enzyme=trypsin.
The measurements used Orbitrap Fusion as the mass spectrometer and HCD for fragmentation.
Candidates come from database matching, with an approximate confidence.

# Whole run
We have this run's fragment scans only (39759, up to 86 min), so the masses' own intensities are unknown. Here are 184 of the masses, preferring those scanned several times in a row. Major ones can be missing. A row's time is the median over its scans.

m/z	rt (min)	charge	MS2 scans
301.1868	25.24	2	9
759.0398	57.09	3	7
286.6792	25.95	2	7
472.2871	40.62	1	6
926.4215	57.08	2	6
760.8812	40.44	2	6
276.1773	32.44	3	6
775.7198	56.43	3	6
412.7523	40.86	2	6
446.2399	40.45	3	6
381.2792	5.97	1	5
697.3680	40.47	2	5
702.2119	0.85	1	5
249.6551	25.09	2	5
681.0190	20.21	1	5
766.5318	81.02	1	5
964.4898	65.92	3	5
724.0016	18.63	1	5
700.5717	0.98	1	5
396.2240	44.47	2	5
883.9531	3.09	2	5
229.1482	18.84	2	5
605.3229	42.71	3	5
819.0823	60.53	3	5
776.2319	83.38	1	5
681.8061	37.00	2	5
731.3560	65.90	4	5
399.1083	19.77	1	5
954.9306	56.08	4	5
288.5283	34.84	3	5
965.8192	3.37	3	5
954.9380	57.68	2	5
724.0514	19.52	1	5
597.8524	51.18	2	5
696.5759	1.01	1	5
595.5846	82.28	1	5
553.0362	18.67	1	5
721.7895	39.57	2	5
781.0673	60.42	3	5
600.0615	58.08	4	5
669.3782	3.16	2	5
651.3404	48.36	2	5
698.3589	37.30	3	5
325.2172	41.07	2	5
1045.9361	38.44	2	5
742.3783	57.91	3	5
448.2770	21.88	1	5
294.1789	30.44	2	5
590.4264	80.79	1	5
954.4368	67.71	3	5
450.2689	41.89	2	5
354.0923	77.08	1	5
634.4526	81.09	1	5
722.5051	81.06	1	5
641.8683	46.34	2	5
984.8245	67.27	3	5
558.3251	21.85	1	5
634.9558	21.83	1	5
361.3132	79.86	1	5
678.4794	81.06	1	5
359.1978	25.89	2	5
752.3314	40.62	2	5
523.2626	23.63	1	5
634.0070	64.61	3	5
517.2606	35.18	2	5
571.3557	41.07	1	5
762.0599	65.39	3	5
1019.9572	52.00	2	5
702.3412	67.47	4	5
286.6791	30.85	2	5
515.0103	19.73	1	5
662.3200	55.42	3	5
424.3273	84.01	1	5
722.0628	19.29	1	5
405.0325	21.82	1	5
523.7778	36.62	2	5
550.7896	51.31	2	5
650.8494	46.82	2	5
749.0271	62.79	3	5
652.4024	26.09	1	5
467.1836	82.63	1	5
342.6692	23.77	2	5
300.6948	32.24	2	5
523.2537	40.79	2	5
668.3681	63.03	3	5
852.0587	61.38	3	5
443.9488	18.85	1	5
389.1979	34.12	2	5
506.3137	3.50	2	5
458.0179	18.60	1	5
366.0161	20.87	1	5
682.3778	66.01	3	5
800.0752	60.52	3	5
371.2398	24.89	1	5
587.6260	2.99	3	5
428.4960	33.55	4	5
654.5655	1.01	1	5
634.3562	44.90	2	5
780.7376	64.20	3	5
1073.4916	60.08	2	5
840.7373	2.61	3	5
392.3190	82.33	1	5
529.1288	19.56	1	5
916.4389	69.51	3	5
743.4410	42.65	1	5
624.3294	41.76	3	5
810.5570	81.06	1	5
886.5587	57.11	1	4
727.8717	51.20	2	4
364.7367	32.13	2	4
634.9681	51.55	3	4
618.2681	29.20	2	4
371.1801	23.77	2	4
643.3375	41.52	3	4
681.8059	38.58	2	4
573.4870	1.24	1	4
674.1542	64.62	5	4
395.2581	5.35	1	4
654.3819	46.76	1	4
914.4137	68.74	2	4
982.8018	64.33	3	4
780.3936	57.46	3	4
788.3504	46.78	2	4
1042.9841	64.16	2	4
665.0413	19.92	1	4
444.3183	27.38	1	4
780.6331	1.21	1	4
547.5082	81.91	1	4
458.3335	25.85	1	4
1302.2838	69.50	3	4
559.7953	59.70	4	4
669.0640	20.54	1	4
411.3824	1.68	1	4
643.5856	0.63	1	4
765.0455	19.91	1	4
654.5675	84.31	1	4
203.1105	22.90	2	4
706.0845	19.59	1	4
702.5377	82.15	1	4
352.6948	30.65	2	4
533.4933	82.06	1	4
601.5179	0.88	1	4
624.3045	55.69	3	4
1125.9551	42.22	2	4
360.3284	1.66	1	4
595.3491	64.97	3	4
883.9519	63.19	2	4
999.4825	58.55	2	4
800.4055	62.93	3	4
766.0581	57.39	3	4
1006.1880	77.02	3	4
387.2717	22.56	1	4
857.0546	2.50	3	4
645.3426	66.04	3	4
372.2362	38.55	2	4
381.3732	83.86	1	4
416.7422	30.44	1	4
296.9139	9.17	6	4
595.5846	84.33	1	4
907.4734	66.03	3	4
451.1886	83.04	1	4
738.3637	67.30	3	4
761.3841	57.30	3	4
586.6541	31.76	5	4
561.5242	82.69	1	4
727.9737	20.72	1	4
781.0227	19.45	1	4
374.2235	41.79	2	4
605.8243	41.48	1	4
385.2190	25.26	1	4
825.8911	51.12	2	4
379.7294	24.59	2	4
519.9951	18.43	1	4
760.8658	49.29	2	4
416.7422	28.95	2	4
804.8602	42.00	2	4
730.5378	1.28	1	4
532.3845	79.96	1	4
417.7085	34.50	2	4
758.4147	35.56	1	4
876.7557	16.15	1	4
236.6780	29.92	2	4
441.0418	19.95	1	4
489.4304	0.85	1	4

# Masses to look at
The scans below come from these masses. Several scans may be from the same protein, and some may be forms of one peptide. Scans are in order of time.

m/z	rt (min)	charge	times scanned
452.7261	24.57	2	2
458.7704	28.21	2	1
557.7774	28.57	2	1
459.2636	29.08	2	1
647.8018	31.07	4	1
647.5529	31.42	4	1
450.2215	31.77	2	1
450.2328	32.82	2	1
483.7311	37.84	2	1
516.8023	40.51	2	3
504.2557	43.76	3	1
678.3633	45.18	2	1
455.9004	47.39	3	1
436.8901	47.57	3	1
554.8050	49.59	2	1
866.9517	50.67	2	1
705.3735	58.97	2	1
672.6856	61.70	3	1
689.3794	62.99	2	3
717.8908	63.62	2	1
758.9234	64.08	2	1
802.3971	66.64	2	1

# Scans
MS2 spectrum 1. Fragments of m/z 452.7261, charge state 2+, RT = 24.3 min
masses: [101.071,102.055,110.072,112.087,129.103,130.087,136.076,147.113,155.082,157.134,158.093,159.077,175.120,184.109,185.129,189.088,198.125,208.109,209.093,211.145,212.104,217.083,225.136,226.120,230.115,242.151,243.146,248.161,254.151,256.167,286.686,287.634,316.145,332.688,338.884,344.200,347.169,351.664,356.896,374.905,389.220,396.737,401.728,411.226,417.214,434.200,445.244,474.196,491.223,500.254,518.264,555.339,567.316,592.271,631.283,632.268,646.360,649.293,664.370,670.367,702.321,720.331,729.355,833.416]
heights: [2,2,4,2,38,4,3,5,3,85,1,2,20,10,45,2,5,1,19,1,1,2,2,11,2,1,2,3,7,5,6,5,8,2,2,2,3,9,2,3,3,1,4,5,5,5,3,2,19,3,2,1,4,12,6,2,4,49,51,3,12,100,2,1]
ID: ALAGTGSGDR 0.99
Peak annotations:
112.087 imm. R-NH3
157.134 a2
158.093 y1-NH3
159.077 int GT
175.120 y1
185.129 b2
212.104 int AGT-H2O
230.115 int AGT
242.151 int LAG
256.167 b3
287.634 y6-H2O^2
316.145 y7-H2O^2
347.169 y3
351.664 y8-H2O^2
417.214 y9^2
434.200 y4
474.196 y5-NH3
491.223 y5
592.271 y6
631.283 y7-H2O
632.268 y7-NH3
649.293 y7
702.321 y8-H2O
720.331 y8
833.416 y9

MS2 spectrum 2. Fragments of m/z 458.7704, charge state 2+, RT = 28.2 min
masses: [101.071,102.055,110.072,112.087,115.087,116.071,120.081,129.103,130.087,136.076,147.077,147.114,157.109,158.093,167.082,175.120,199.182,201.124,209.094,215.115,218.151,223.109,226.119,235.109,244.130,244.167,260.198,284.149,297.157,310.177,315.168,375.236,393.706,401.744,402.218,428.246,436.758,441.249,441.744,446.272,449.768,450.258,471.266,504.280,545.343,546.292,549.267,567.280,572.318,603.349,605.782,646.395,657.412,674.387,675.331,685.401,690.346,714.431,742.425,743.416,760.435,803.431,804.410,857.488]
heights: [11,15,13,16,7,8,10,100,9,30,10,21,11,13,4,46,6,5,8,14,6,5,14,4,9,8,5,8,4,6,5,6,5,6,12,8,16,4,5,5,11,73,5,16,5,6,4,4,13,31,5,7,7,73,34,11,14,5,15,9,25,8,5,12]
ID: RNTVTLGR 0.99
Peak annotations:
112.087 imm. R-NH3
157.109 y1-H2O
158.093 y1-NH3
175.120 y1
215.115 y2-NH3
297.157 int NTV-H2O
315.168 int NTV
446.272 y4
449.768 p-H2O^2
450.258 p-NH3^2
471.266 b4
545.343 y5
572.318 b5
646.395 y6
657.412 a6
685.401 b6
714.431 a7
742.425 b7
743.416 y7-NH3
760.435 y7

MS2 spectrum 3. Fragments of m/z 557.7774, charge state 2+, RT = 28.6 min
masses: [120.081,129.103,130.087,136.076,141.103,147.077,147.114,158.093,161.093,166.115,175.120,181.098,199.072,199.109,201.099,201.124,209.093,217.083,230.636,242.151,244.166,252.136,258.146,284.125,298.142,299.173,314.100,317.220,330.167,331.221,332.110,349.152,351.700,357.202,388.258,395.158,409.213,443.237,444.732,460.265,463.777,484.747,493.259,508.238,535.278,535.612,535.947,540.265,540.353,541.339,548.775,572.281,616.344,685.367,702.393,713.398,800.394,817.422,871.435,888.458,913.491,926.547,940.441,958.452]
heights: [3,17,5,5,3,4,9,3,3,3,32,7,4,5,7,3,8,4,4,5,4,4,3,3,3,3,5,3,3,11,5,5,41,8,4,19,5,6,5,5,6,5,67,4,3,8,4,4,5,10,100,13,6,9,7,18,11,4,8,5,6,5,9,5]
ID: EPADLEERR 0.99
Peak annotations:
158.093 y1-NH3
175.120 y1
199.109 a2
209.093 b2-H2O
284.125 int PAD
298.142 b3
331.221 y2
351.700 y5^2
395.158 b4-H2O
409.213 y6^2
443.237 y3-NH3
444.732 y7^2
460.265 y3
484.747 y8-NH3^2
493.259 y8^2
508.238 b5-H2O
548.775 p-H2O^2
572.281 y4-NH3
685.367 y5-NH3
702.393 y5
800.394 y6-NH3
817.422 y6
871.435 y7-NH3
888.458 y7
940.441 b8

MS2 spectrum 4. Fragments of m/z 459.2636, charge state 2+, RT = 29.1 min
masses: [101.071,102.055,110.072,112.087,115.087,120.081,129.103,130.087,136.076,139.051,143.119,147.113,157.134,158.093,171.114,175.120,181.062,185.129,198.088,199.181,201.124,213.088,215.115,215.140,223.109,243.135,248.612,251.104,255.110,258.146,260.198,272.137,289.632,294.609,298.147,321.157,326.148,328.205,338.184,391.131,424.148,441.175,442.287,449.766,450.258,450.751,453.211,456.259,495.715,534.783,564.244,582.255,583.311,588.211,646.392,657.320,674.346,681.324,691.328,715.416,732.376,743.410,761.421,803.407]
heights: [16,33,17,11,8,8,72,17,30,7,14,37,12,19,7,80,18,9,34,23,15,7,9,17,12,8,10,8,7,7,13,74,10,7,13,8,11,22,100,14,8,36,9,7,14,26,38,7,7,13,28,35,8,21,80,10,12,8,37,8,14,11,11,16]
ID: RN(deam)TVTLGR 0.35
Peak annotations:
112.087 imm. R-NH3
158.093 y1-NH3
175.120 y1
215.115 y2-NH3
255.110 b2-NH3
272.137 b2
450.258 p-H2O^2
450.751 p-NH3^2
646.392 y6
715.416 a7
743.410 b7
761.421 y7

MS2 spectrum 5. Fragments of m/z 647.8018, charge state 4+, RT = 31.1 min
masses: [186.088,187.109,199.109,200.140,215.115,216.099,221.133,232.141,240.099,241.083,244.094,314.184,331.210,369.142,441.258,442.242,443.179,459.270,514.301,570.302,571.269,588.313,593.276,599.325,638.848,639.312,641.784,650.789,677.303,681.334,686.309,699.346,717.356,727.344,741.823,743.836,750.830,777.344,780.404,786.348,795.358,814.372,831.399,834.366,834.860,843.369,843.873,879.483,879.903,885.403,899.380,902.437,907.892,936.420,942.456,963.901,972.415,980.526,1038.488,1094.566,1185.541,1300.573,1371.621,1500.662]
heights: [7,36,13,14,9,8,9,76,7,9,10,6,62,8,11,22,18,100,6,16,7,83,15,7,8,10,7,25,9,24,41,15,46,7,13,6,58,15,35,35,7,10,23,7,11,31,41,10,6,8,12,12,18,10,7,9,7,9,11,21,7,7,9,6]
ID: SVPTEDKKQDQDN(deam)AEANEEQVGR 0.55; or SVPTEDKKQDQ(deam)DNAEANEEQVGR 0.10; or SVPTEDKKQ(deam)DQDNAEANEEQVGR 0.10
Same sequence; the site is what is uncertain.
Peak annotations (first sequence):
186.088 int AN
187.109 b2
199.109 int PT
215.115 y2-NH3
216.099 int QD-CO
232.141 y2
244.094 int QD
314.184 y3-NH3
331.210 y3
441.258 y4-H2O
442.242 y4-NH3
443.179 int PTED
459.270 y4
570.302 y5-H2O
588.313 y5
699.346 y6-H2O
717.356 y6
743.836 b13^2
786.348 b21^3
814.372 y7-NH3
831.399 y7
843.873 b15^2
885.403 y8-NH3
902.437 y8
907.892 y16-NH3^2
936.420 b17^2

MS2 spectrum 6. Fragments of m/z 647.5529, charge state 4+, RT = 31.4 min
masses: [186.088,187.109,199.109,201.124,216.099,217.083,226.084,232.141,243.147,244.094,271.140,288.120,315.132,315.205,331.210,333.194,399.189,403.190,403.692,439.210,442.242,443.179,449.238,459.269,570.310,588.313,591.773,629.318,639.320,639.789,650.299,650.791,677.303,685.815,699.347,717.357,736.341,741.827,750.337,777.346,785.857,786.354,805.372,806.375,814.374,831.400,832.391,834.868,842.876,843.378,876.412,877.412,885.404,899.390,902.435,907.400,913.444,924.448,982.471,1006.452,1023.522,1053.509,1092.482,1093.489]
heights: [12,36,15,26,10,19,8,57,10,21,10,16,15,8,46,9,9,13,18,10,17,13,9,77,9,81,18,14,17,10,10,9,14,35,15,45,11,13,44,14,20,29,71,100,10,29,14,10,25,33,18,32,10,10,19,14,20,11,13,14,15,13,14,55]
ID: SVPTEDKKQDQDNAEANEEQVGR 0.90
Peak annotations:
186.088 int NA
187.109 b2
199.109 int PT
216.099 int QD-CO
232.141 y2
244.094 int QD
315.132 int NAE
331.210 y3
442.242 y4-NH3
443.179 int PTED
459.269 y4
588.313 y5
699.347 y6-H2O
717.357 y6
814.374 y7-NH3
831.400 y7
834.868 b15-NH3^2
885.404 y8-NH3
902.435 y8
907.400 y16-NH3^2
1093.489 y19-NH3^2

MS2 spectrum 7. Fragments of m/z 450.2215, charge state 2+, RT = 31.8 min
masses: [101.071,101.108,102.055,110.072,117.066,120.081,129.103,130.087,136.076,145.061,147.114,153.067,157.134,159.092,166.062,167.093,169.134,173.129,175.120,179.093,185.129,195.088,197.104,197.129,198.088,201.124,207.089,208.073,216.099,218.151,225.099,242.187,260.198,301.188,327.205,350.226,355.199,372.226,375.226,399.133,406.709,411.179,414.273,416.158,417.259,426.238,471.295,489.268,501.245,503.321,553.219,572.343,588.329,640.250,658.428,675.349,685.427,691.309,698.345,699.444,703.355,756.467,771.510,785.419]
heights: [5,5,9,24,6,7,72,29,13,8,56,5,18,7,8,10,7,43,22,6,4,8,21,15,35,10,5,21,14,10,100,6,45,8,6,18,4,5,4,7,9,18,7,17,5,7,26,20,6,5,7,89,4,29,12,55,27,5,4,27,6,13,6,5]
ID: SHWGGDLK 0.99
Peak annotations:
101.108 imm. K
110.072 imm. H
129.103 y1-H2O
130.087 y1-NH3
147.114 y1
159.092 imm. W
197.104 a2
207.089 b2-H2O
225.099 b2
242.187 y2-H2O
260.198 y2
375.226 y3
406.709 y7^2
411.179 b3
416.158 int WGGD
489.268 y5
640.250 b6
675.349 y6
Likely interfering peptide: GSAITGPVAK/2 at m/z 450.76, with b2 145.061, b3 216.099, y2 218.151, y4 414.273, y5 471.295, y6 572.343, y7 685.427, y8 756.467

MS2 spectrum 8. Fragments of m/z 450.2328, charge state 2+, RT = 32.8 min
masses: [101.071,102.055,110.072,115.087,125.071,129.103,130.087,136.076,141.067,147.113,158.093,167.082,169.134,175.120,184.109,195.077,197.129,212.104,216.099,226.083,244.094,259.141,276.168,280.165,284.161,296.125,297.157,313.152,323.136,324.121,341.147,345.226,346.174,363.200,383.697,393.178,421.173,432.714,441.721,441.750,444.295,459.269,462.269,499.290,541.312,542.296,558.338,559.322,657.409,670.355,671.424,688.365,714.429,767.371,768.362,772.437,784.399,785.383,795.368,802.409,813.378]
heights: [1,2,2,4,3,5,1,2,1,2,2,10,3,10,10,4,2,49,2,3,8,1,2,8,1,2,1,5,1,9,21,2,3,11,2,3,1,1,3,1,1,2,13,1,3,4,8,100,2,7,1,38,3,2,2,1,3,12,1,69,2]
ID: PNEPVSTR 0.99
Peak annotations:
102.055 imm. E
158.093 y1-NH3
169.134 int PV-CO
175.120 y1
184.109 a2
195.077 b2-NH3
197.129 int PV
212.104 b2
216.099 int NE-CO
226.083 int NE-H2O
244.094 int NE
259.141 y2-NH3
276.168 y2
280.165 y5^2
284.161 int PVS
313.152 a3
323.136 b3-H2O
324.121 b3-NH3
341.147 b3
346.174 y3-NH3
363.200 y3
421.173 b4-NH3
441.721 p-NH3^2
462.269 y4
541.312 y5-H2O
542.296 y5-NH3
559.322 y5
670.355 y6-H2O
688.365 y6
784.399 y7-H2O
785.383 y7-NH3
802.409 y7

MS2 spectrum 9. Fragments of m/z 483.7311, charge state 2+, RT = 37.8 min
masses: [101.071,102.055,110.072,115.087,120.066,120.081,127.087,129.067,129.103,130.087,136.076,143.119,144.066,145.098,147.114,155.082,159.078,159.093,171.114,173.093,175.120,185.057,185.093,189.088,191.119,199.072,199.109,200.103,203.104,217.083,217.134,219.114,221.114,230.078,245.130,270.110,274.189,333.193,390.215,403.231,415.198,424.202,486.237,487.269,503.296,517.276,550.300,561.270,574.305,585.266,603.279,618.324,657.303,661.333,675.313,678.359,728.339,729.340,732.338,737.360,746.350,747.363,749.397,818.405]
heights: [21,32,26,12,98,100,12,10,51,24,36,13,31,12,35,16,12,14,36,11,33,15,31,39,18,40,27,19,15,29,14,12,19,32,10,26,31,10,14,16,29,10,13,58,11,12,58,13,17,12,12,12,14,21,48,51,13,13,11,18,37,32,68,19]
ID: TPFSAGNATT 0.99
Peak annotations:
102.055 y1-H2O
120.066 y1
120.081 imm. F
171.114 a2
199.109 b2
203.104 y2-H2O
221.114 y2
415.198 b4-H2O
486.237 b5-H2O
561.270 b6
603.279 y7-H2O
657.303 b7-H2O
675.313 b7
728.339 b8-H2O
746.350 b8

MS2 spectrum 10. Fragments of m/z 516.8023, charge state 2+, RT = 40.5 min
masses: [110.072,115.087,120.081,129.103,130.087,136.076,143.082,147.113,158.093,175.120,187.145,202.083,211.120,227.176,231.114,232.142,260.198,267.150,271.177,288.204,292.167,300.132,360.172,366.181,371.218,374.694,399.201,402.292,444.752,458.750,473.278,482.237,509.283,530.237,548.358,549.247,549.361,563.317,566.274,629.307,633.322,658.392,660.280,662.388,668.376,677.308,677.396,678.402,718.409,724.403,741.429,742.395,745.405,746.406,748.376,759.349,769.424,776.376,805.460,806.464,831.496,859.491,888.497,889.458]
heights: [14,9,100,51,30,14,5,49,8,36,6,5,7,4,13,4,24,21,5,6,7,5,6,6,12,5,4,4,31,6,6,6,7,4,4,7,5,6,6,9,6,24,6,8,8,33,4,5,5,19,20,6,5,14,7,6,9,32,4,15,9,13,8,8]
ID: ARQEFLLR 0.99
Peak annotations:
120.081 imm. F
158.093 y1-NH3
175.120 y1
211.120 b2-NH3
271.177 y2-NH3
288.204 y2
548.358 y4
677.396 y5
745.405 b6
805.460 y6

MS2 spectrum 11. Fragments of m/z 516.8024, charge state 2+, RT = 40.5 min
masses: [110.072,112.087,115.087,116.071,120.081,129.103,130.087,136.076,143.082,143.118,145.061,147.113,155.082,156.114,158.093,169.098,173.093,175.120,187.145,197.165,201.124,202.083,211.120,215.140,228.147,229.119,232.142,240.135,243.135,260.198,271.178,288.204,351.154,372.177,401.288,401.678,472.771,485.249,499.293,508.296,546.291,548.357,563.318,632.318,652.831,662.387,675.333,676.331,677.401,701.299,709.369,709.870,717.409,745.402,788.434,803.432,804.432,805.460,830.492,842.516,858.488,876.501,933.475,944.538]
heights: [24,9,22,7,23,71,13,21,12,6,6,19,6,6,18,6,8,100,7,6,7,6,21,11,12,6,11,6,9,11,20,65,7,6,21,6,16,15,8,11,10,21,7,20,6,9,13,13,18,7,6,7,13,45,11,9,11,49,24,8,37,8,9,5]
Same precursor as scan 10 and at about the same time. Shared peaks include that scan's b6, y1, y2, y4, y5 and y6.
ID: ARQEFLLR 0.99
Peak annotations:
112.087 imm. R-NH3
120.081 imm. F
158.093 y1-NH3
175.120 y1
211.120 b2-NH3
228.147 b2
271.178 y2-NH3
288.204 y2
401.288 y3
472.771 y7-NH3^2
485.249 b4
548.357 y4
632.318 b5
677.401 y5
717.409 a6
745.402 b6
788.434 y6-NH3
805.460 y6
830.492 a7
858.488 b7
944.538 y7-NH3

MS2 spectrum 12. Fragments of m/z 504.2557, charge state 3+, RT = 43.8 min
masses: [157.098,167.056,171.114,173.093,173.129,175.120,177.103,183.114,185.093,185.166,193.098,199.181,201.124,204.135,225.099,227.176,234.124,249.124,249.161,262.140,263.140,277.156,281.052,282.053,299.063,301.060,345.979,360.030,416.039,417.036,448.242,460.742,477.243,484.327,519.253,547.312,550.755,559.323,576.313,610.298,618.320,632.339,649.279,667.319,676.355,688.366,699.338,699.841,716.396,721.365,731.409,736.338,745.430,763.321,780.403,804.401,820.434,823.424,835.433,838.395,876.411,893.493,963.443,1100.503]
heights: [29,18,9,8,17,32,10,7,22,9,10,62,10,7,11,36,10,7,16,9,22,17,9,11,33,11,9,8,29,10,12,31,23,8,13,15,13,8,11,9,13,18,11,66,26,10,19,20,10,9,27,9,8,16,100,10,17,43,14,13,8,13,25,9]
ID: IPSLHSLNSEEER 0.90
Peak annotations:
175.120 y1
550.755 y9^2
649.279 y5
699.338 y12^2
699.841 y12^2 M+1
763.321 y6
876.411 y7
963.443 y8
1100.503 y9

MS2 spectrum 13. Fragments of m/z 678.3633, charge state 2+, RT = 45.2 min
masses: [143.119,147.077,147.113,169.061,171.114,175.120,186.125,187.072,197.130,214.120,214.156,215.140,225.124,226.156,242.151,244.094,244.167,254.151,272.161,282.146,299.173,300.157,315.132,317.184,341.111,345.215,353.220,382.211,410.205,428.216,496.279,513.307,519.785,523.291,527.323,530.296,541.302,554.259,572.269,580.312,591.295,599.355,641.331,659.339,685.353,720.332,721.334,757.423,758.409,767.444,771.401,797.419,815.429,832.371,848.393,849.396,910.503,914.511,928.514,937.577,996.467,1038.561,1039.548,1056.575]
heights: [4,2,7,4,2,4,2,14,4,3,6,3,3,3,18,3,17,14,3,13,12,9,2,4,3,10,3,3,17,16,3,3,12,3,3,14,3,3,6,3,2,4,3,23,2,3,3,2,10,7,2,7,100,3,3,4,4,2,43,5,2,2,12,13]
ID: EGIQIGVEGQTPK 0.99
Peak annotations:
143.119 int GI-CO
147.113 y1
169.061 b2-H2O
171.114 int GI
187.072 b2
214.156 int IQ-CO
226.156 y2-H2O
242.151 int IQ
244.167 y2
272.161 a3
282.146 b3-H2O
299.173 int GIQ
300.157 b3
315.132 int EGQ
345.215 y3
410.205 b4-H2O
428.216 b4
513.307 a5
519.785 y10-H2O^2
523.291 b5-H2O
530.296 y5
541.302 b5
580.312 b6-H2O
641.331 y6-H2O
659.339 y6
758.409 y7
797.419 y8-H2O
815.429 y8
910.503 y9-H2O
928.514 y9
1038.561 y10-H2O
1039.548 y10-NH3
1056.575 y10

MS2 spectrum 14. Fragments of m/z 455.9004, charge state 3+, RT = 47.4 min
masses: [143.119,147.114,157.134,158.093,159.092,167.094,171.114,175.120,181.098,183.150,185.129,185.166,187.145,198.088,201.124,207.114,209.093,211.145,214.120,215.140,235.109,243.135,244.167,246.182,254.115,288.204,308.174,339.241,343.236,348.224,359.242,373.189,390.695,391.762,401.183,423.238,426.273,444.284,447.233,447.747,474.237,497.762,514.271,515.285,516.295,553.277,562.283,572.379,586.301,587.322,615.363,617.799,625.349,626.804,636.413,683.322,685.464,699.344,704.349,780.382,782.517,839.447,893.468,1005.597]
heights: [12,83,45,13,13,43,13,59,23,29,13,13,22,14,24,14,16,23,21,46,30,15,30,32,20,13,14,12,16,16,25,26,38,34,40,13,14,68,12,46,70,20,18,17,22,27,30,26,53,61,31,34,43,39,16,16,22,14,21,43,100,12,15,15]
ID: LEETLH(cam)YTFR 0.75
Peak annotations:
158.093 y1-NH3
175.120 y1
215.140 a2
243.135 b2
390.695 b6^2
423.238 y3
447.233 y6^2
497.762 y7^2
553.277 y8-H2O^2
562.283 y8^2
617.799 y9-H2O^2
626.804 y9^2
780.382 b6
893.468 y6

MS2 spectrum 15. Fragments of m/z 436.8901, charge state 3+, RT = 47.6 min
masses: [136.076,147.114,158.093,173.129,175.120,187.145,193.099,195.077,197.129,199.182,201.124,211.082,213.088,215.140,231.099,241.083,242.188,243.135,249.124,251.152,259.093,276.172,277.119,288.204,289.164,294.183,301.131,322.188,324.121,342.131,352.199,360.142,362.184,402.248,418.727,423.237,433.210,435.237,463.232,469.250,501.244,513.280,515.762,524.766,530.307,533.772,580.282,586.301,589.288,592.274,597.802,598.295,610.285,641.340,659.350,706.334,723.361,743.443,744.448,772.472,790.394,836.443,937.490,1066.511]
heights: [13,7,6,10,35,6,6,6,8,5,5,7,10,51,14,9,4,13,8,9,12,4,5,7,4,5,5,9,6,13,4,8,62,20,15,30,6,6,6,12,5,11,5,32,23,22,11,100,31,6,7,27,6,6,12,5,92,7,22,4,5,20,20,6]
ID: LEETLHYTFR 0.99
Peak annotations:
136.076 imm. Y
158.093 y1-NH3
175.120 y1
213.088 int ET-H2O
215.140 a2
231.099 int ET
241.083 int EE-H2O
243.135 b2
249.124 int TF
251.152 int LH
259.093 int EE
301.131 int HY
322.188 y2
342.131 int EET-H2O
352.199 int TLH
360.142 int EET
362.184 b6^2
418.727 y6^2
423.237 y3
469.250 y7^2
524.766 y8-H2O^2
533.772 y8^2
589.288 y9-H2O^2
598.295 y9^2
706.334 y5-NH3
723.361 b6
836.443 y6
937.490 y7

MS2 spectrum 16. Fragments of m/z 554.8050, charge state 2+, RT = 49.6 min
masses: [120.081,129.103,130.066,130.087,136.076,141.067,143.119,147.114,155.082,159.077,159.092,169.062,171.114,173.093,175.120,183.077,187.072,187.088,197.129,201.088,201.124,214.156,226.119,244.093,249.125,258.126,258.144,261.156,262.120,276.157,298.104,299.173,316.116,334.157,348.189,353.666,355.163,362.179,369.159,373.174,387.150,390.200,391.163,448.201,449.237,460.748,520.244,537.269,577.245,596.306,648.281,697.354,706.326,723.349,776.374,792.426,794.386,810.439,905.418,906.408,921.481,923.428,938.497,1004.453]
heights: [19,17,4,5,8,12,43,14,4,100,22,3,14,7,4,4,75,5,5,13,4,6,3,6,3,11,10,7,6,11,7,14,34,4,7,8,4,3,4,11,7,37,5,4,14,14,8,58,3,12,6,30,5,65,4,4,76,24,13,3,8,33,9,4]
ID: GLQLTFTSNK 0.99
Peak annotations:
120.081 imm. F
129.103 y1-H2O
130.087 y1-NH3
143.119 a2
147.114 y1
171.114 b2
261.156 y2
299.173 b3
348.189 y3
449.237 y4
460.748 y8-H2O^2
596.306 y5
697.354 y6
792.426 y7-H2O
810.439 y7
938.497 y8

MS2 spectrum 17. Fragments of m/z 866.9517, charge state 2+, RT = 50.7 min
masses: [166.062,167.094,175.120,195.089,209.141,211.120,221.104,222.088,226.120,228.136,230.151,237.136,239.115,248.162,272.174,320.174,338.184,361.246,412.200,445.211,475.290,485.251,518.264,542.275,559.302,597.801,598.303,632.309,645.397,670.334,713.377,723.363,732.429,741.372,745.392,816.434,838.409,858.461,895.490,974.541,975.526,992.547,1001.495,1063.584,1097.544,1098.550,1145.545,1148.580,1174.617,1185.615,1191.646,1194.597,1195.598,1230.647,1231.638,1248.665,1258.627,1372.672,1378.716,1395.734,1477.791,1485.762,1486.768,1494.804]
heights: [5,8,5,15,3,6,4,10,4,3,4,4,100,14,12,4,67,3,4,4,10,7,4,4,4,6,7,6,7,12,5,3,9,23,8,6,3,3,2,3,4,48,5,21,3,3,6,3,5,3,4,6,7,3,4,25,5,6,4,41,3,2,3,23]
ID: THVFGQAPYSGINITK 0.99
Peak annotations:
209.141 int HV-CO
211.120 a2
221.104 b2-H2O
228.136 int IN
230.151 y2-H2O
237.136 int HV
239.115 b2
248.162 y2
320.174 b3-H2O
338.184 b3
361.246 y3
475.290 y4
485.251 b4
518.264 int PYSGI
542.275 b5
632.309 int PYSGIN
645.397 y6
670.334 b6
713.377 a7
723.363 b7-H2O
732.429 y7
741.372 b7
816.434 y15^2
895.490 y8
974.541 y9-H2O
975.526 y9-NH3
992.547 y9
1001.495 b9
1063.584 y10
1145.545 b11
1174.617 y11-NH3
1191.646 y11
1230.647 y12-H2O
1231.638 y12-NH3
1248.665 y12
1258.627 b12
1372.672 b13
1378.716 y13-NH3
1395.734 y13
1485.762 b14
1486.768 b14 M+1
1494.804 y14

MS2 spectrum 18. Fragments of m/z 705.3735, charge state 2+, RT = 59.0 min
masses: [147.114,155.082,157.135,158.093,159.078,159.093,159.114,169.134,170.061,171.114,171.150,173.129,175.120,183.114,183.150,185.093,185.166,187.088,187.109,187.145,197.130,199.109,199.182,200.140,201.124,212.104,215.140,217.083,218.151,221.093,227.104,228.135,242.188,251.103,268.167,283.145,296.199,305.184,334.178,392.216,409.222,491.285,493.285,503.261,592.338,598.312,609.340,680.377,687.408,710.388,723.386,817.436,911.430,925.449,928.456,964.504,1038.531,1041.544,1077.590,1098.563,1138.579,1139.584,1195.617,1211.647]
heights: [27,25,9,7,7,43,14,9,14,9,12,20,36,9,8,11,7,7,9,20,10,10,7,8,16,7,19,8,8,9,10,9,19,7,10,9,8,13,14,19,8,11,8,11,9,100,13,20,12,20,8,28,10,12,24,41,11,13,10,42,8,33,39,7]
ID: LTPGLW(diox)TSAYLR 0.90
Peak annotations:
158.093 y1-NH3
159.093 imm. W
175.120 y1
187.145 a2
197.130 b2-H2O
215.140 b2
268.167 int PGL
598.312 y10^2
609.340 y5
710.388 y6
911.430 y7-NH3
928.456 y7
1041.544 y8
1098.563 y9
1195.617 y10

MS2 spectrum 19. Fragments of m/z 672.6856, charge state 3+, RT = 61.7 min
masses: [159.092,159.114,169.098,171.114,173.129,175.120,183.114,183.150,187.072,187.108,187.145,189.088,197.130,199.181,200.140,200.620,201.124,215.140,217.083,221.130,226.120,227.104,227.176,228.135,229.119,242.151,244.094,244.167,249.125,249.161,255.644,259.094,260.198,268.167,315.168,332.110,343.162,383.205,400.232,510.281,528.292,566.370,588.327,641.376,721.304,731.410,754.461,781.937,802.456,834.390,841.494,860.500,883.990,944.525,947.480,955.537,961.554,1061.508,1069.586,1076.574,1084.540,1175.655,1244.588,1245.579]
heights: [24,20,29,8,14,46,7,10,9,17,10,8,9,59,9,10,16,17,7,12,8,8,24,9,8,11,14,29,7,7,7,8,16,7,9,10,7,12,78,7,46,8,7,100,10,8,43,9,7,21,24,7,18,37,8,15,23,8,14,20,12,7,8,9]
ID: LLGEEEYLNNSLLQPQR 0.99
Peak annotations:
171.114 int LG
173.129 int SL-CO
175.120 y1
183.114 int SL-H2O
187.072 int GE
199.181 a2
200.140 int LN-CO
200.620 y3^2
201.124 int SL
226.120 int QP
227.176 b2
228.135 int LN
242.151 int LQ
259.094 int EE
315.168 int NSL
383.205 y3-NH3
400.232 y3
510.281 y4-H2O
528.292 y4
641.376 y5
754.461 y6
834.390 b7
841.494 y7
947.480 b8
955.537 y8
1069.586 y9
1244.588 b11-H2O
1245.579 b11-NH3

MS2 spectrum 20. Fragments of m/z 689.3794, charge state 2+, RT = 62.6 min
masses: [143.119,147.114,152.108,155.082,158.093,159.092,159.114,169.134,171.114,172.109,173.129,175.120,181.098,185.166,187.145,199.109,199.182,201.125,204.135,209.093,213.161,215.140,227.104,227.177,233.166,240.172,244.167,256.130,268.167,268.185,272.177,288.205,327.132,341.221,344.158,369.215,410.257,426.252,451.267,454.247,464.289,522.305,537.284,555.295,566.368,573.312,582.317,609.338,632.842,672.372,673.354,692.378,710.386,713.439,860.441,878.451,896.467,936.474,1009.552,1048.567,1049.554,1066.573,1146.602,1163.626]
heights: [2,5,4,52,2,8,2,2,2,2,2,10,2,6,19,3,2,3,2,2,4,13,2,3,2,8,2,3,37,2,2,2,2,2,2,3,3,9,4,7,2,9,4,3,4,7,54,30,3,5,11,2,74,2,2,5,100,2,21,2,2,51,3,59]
Relative to scan 18, this peptide measures about 31.99 Da lighter. The peaks in common include that scan's b2, y1, y5 and y6. Shifted by that mass, divided by the ion's charge: scan 18's y7 to 896.467, y8 to 1009.552, y9 to 1066.573, y10 to 1163.626, y10^2 to 582.317.
ID: LTPGLWTSAYLR 0.99
Peak annotations:
143.119 int GL-CO
155.082 int PG
158.093 y1-NH3
159.092 imm. W
171.114 int GL
175.120 y1
181.098 int TP-H2O
187.145 a2
199.109 int TP
215.140 b2
256.130 int TPG
268.167 int PGL
288.205 y2
341.221 a4
369.215 b4
451.267 y3
454.247 int PGLW
464.289 b5-H2O
522.305 y4
555.295 int PGLWT
573.312 y10-H2O^2
582.317 y10^2
609.338 y5
632.842 y11^2
692.378 y6-H2O
710.386 y6
878.451 y7-H2O
896.467 y7
1009.552 y8
1048.567 y9-H2O
1049.554 y9-NH3
1066.573 y9
1146.602 y10-NH3
1163.626 y10

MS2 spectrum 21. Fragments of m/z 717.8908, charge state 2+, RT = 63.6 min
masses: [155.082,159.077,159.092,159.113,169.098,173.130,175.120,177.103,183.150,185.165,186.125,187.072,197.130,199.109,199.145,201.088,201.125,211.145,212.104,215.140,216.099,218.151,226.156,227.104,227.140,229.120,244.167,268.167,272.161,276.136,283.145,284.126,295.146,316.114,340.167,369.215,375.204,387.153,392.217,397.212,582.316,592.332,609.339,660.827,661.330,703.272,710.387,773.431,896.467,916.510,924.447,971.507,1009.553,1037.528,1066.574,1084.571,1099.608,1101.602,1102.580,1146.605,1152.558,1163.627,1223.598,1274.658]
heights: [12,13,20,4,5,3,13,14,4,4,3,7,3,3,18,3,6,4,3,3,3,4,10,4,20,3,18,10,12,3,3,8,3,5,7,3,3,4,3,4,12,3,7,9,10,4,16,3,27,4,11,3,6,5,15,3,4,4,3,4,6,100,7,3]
Compared with scan 20, the neutral mass is about 57.02 Da heavier. Recurring here: that scan's y1, y5, y6, y7, y8, y9, y10 and y10^2. Shifted by that mass: scan 20's b2 to 272.161.
ID: (cam)-LTPGLWTSAYLR 0.70
Peak annotations:
155.082 int PG
159.077 int SA
159.092 imm. W
175.120 y1
199.109 int TP
244.167 a2
268.167 int PGL
272.161 b2
369.215 b3
582.316 y10^2
609.339 y5
710.387 y6
896.467 y7
1009.553 y8
1066.574 y9
1146.605 y10-NH3
1163.627 y10

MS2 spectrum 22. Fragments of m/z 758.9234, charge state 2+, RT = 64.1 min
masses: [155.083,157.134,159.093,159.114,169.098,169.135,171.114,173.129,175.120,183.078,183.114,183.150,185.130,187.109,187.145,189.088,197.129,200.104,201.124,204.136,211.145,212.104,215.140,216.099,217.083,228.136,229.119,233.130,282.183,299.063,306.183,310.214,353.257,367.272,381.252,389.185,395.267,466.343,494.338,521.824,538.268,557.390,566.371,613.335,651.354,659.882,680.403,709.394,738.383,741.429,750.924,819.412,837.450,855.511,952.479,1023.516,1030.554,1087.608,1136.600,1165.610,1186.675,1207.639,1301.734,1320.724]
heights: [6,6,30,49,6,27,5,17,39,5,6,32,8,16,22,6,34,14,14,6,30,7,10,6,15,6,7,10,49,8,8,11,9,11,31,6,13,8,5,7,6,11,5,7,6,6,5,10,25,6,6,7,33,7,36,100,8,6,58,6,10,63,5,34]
ID: VPLAIADVSLAYER 0.99
Peak annotations:
157.134 int LA-CO
159.114 int VS-CO
169.098 int VS-H2O
169.135 a2
173.129 int SL-CO
175.120 y1
183.114 int SL-H2O
183.150 int PL-CO
185.130 int LA
187.109 int VS
197.129 b2
201.124 int SL
211.145 int PL
282.183 int PLA
310.214 b3
353.257 a4
381.252 b4
395.267 int PLAI
466.343 a5
494.338 b5
538.268 y4
651.354 y5
680.403 b7
709.394 y13^2
738.383 y6
837.450 y7
952.479 y8
1023.516 y9
1136.600 y10
1207.639 y11
1320.724 y12

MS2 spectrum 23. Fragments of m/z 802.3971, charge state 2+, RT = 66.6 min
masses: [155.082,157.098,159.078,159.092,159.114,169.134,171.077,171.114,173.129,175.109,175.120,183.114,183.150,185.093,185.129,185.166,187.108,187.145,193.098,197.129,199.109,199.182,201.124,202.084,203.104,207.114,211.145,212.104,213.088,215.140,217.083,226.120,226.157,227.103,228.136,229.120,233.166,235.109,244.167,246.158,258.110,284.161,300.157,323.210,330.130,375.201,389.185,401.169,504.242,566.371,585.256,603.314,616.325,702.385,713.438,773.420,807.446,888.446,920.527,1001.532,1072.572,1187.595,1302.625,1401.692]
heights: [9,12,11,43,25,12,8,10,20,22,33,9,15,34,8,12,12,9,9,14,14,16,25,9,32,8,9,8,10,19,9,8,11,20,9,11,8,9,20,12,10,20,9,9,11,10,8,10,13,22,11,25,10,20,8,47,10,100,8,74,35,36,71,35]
ID: TTVDDAIDAVVEEAR 0.99
Peak annotations:
171.114 int AV
173.129 int TV-CO
175.109 a2
175.120 y1
183.114 int TV-H2O
185.093 b2-H2O
185.129 int AI
201.124 int TV
203.104 b2
229.120 int ID
246.158 y2
284.161 b3-H2O
300.157 int DAI
330.130 int VDD
375.201 y3
401.169 int VDDA
504.242 y4
585.256 b6-H2O
603.314 y5
702.385 y6
773.420 y7
888.446 y8
1001.532 y9
1072.572 y10
1187.595 y11
1302.625 y12
1401.692 y13

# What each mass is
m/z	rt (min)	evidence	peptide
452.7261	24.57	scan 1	ALAGTGSGDR
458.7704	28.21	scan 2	RNTVTLGR
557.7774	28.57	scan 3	EPADLEERR
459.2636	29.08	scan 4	RN(deam)TVTLGR (only a guess)
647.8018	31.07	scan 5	SVPTEDKKQDQDN(deam)AEANEEQVGR (uncertain)
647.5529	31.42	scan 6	SVPTEDKKQDQDNAEANEEQVGR
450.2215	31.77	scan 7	SHWGGDLK
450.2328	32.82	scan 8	PNEPVSTR
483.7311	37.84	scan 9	TPFSAGNATT
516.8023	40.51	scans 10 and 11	ARQEFLLR
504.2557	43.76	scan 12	IPSLHSLNSEEER
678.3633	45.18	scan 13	EGIQIGVEGQTPK
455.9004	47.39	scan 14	LEETLH(cam)YTFR (uncertain)
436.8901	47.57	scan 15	LEETLHYTFR
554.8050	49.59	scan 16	GLQLTFTSNK
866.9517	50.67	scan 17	THVFGQAPYSGINITK
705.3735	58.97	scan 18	LTPGLW(diox)TSAYLR
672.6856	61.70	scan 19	LLGEEEYLNNSLLQPQR
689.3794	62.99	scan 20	LTPGLWTSAYLR
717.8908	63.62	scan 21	(cam)-LTPGLWTSAYLR (uncertain)
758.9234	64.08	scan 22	VPLAIADVSLAYER
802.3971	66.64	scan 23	TTVDDAIDAVVEEAR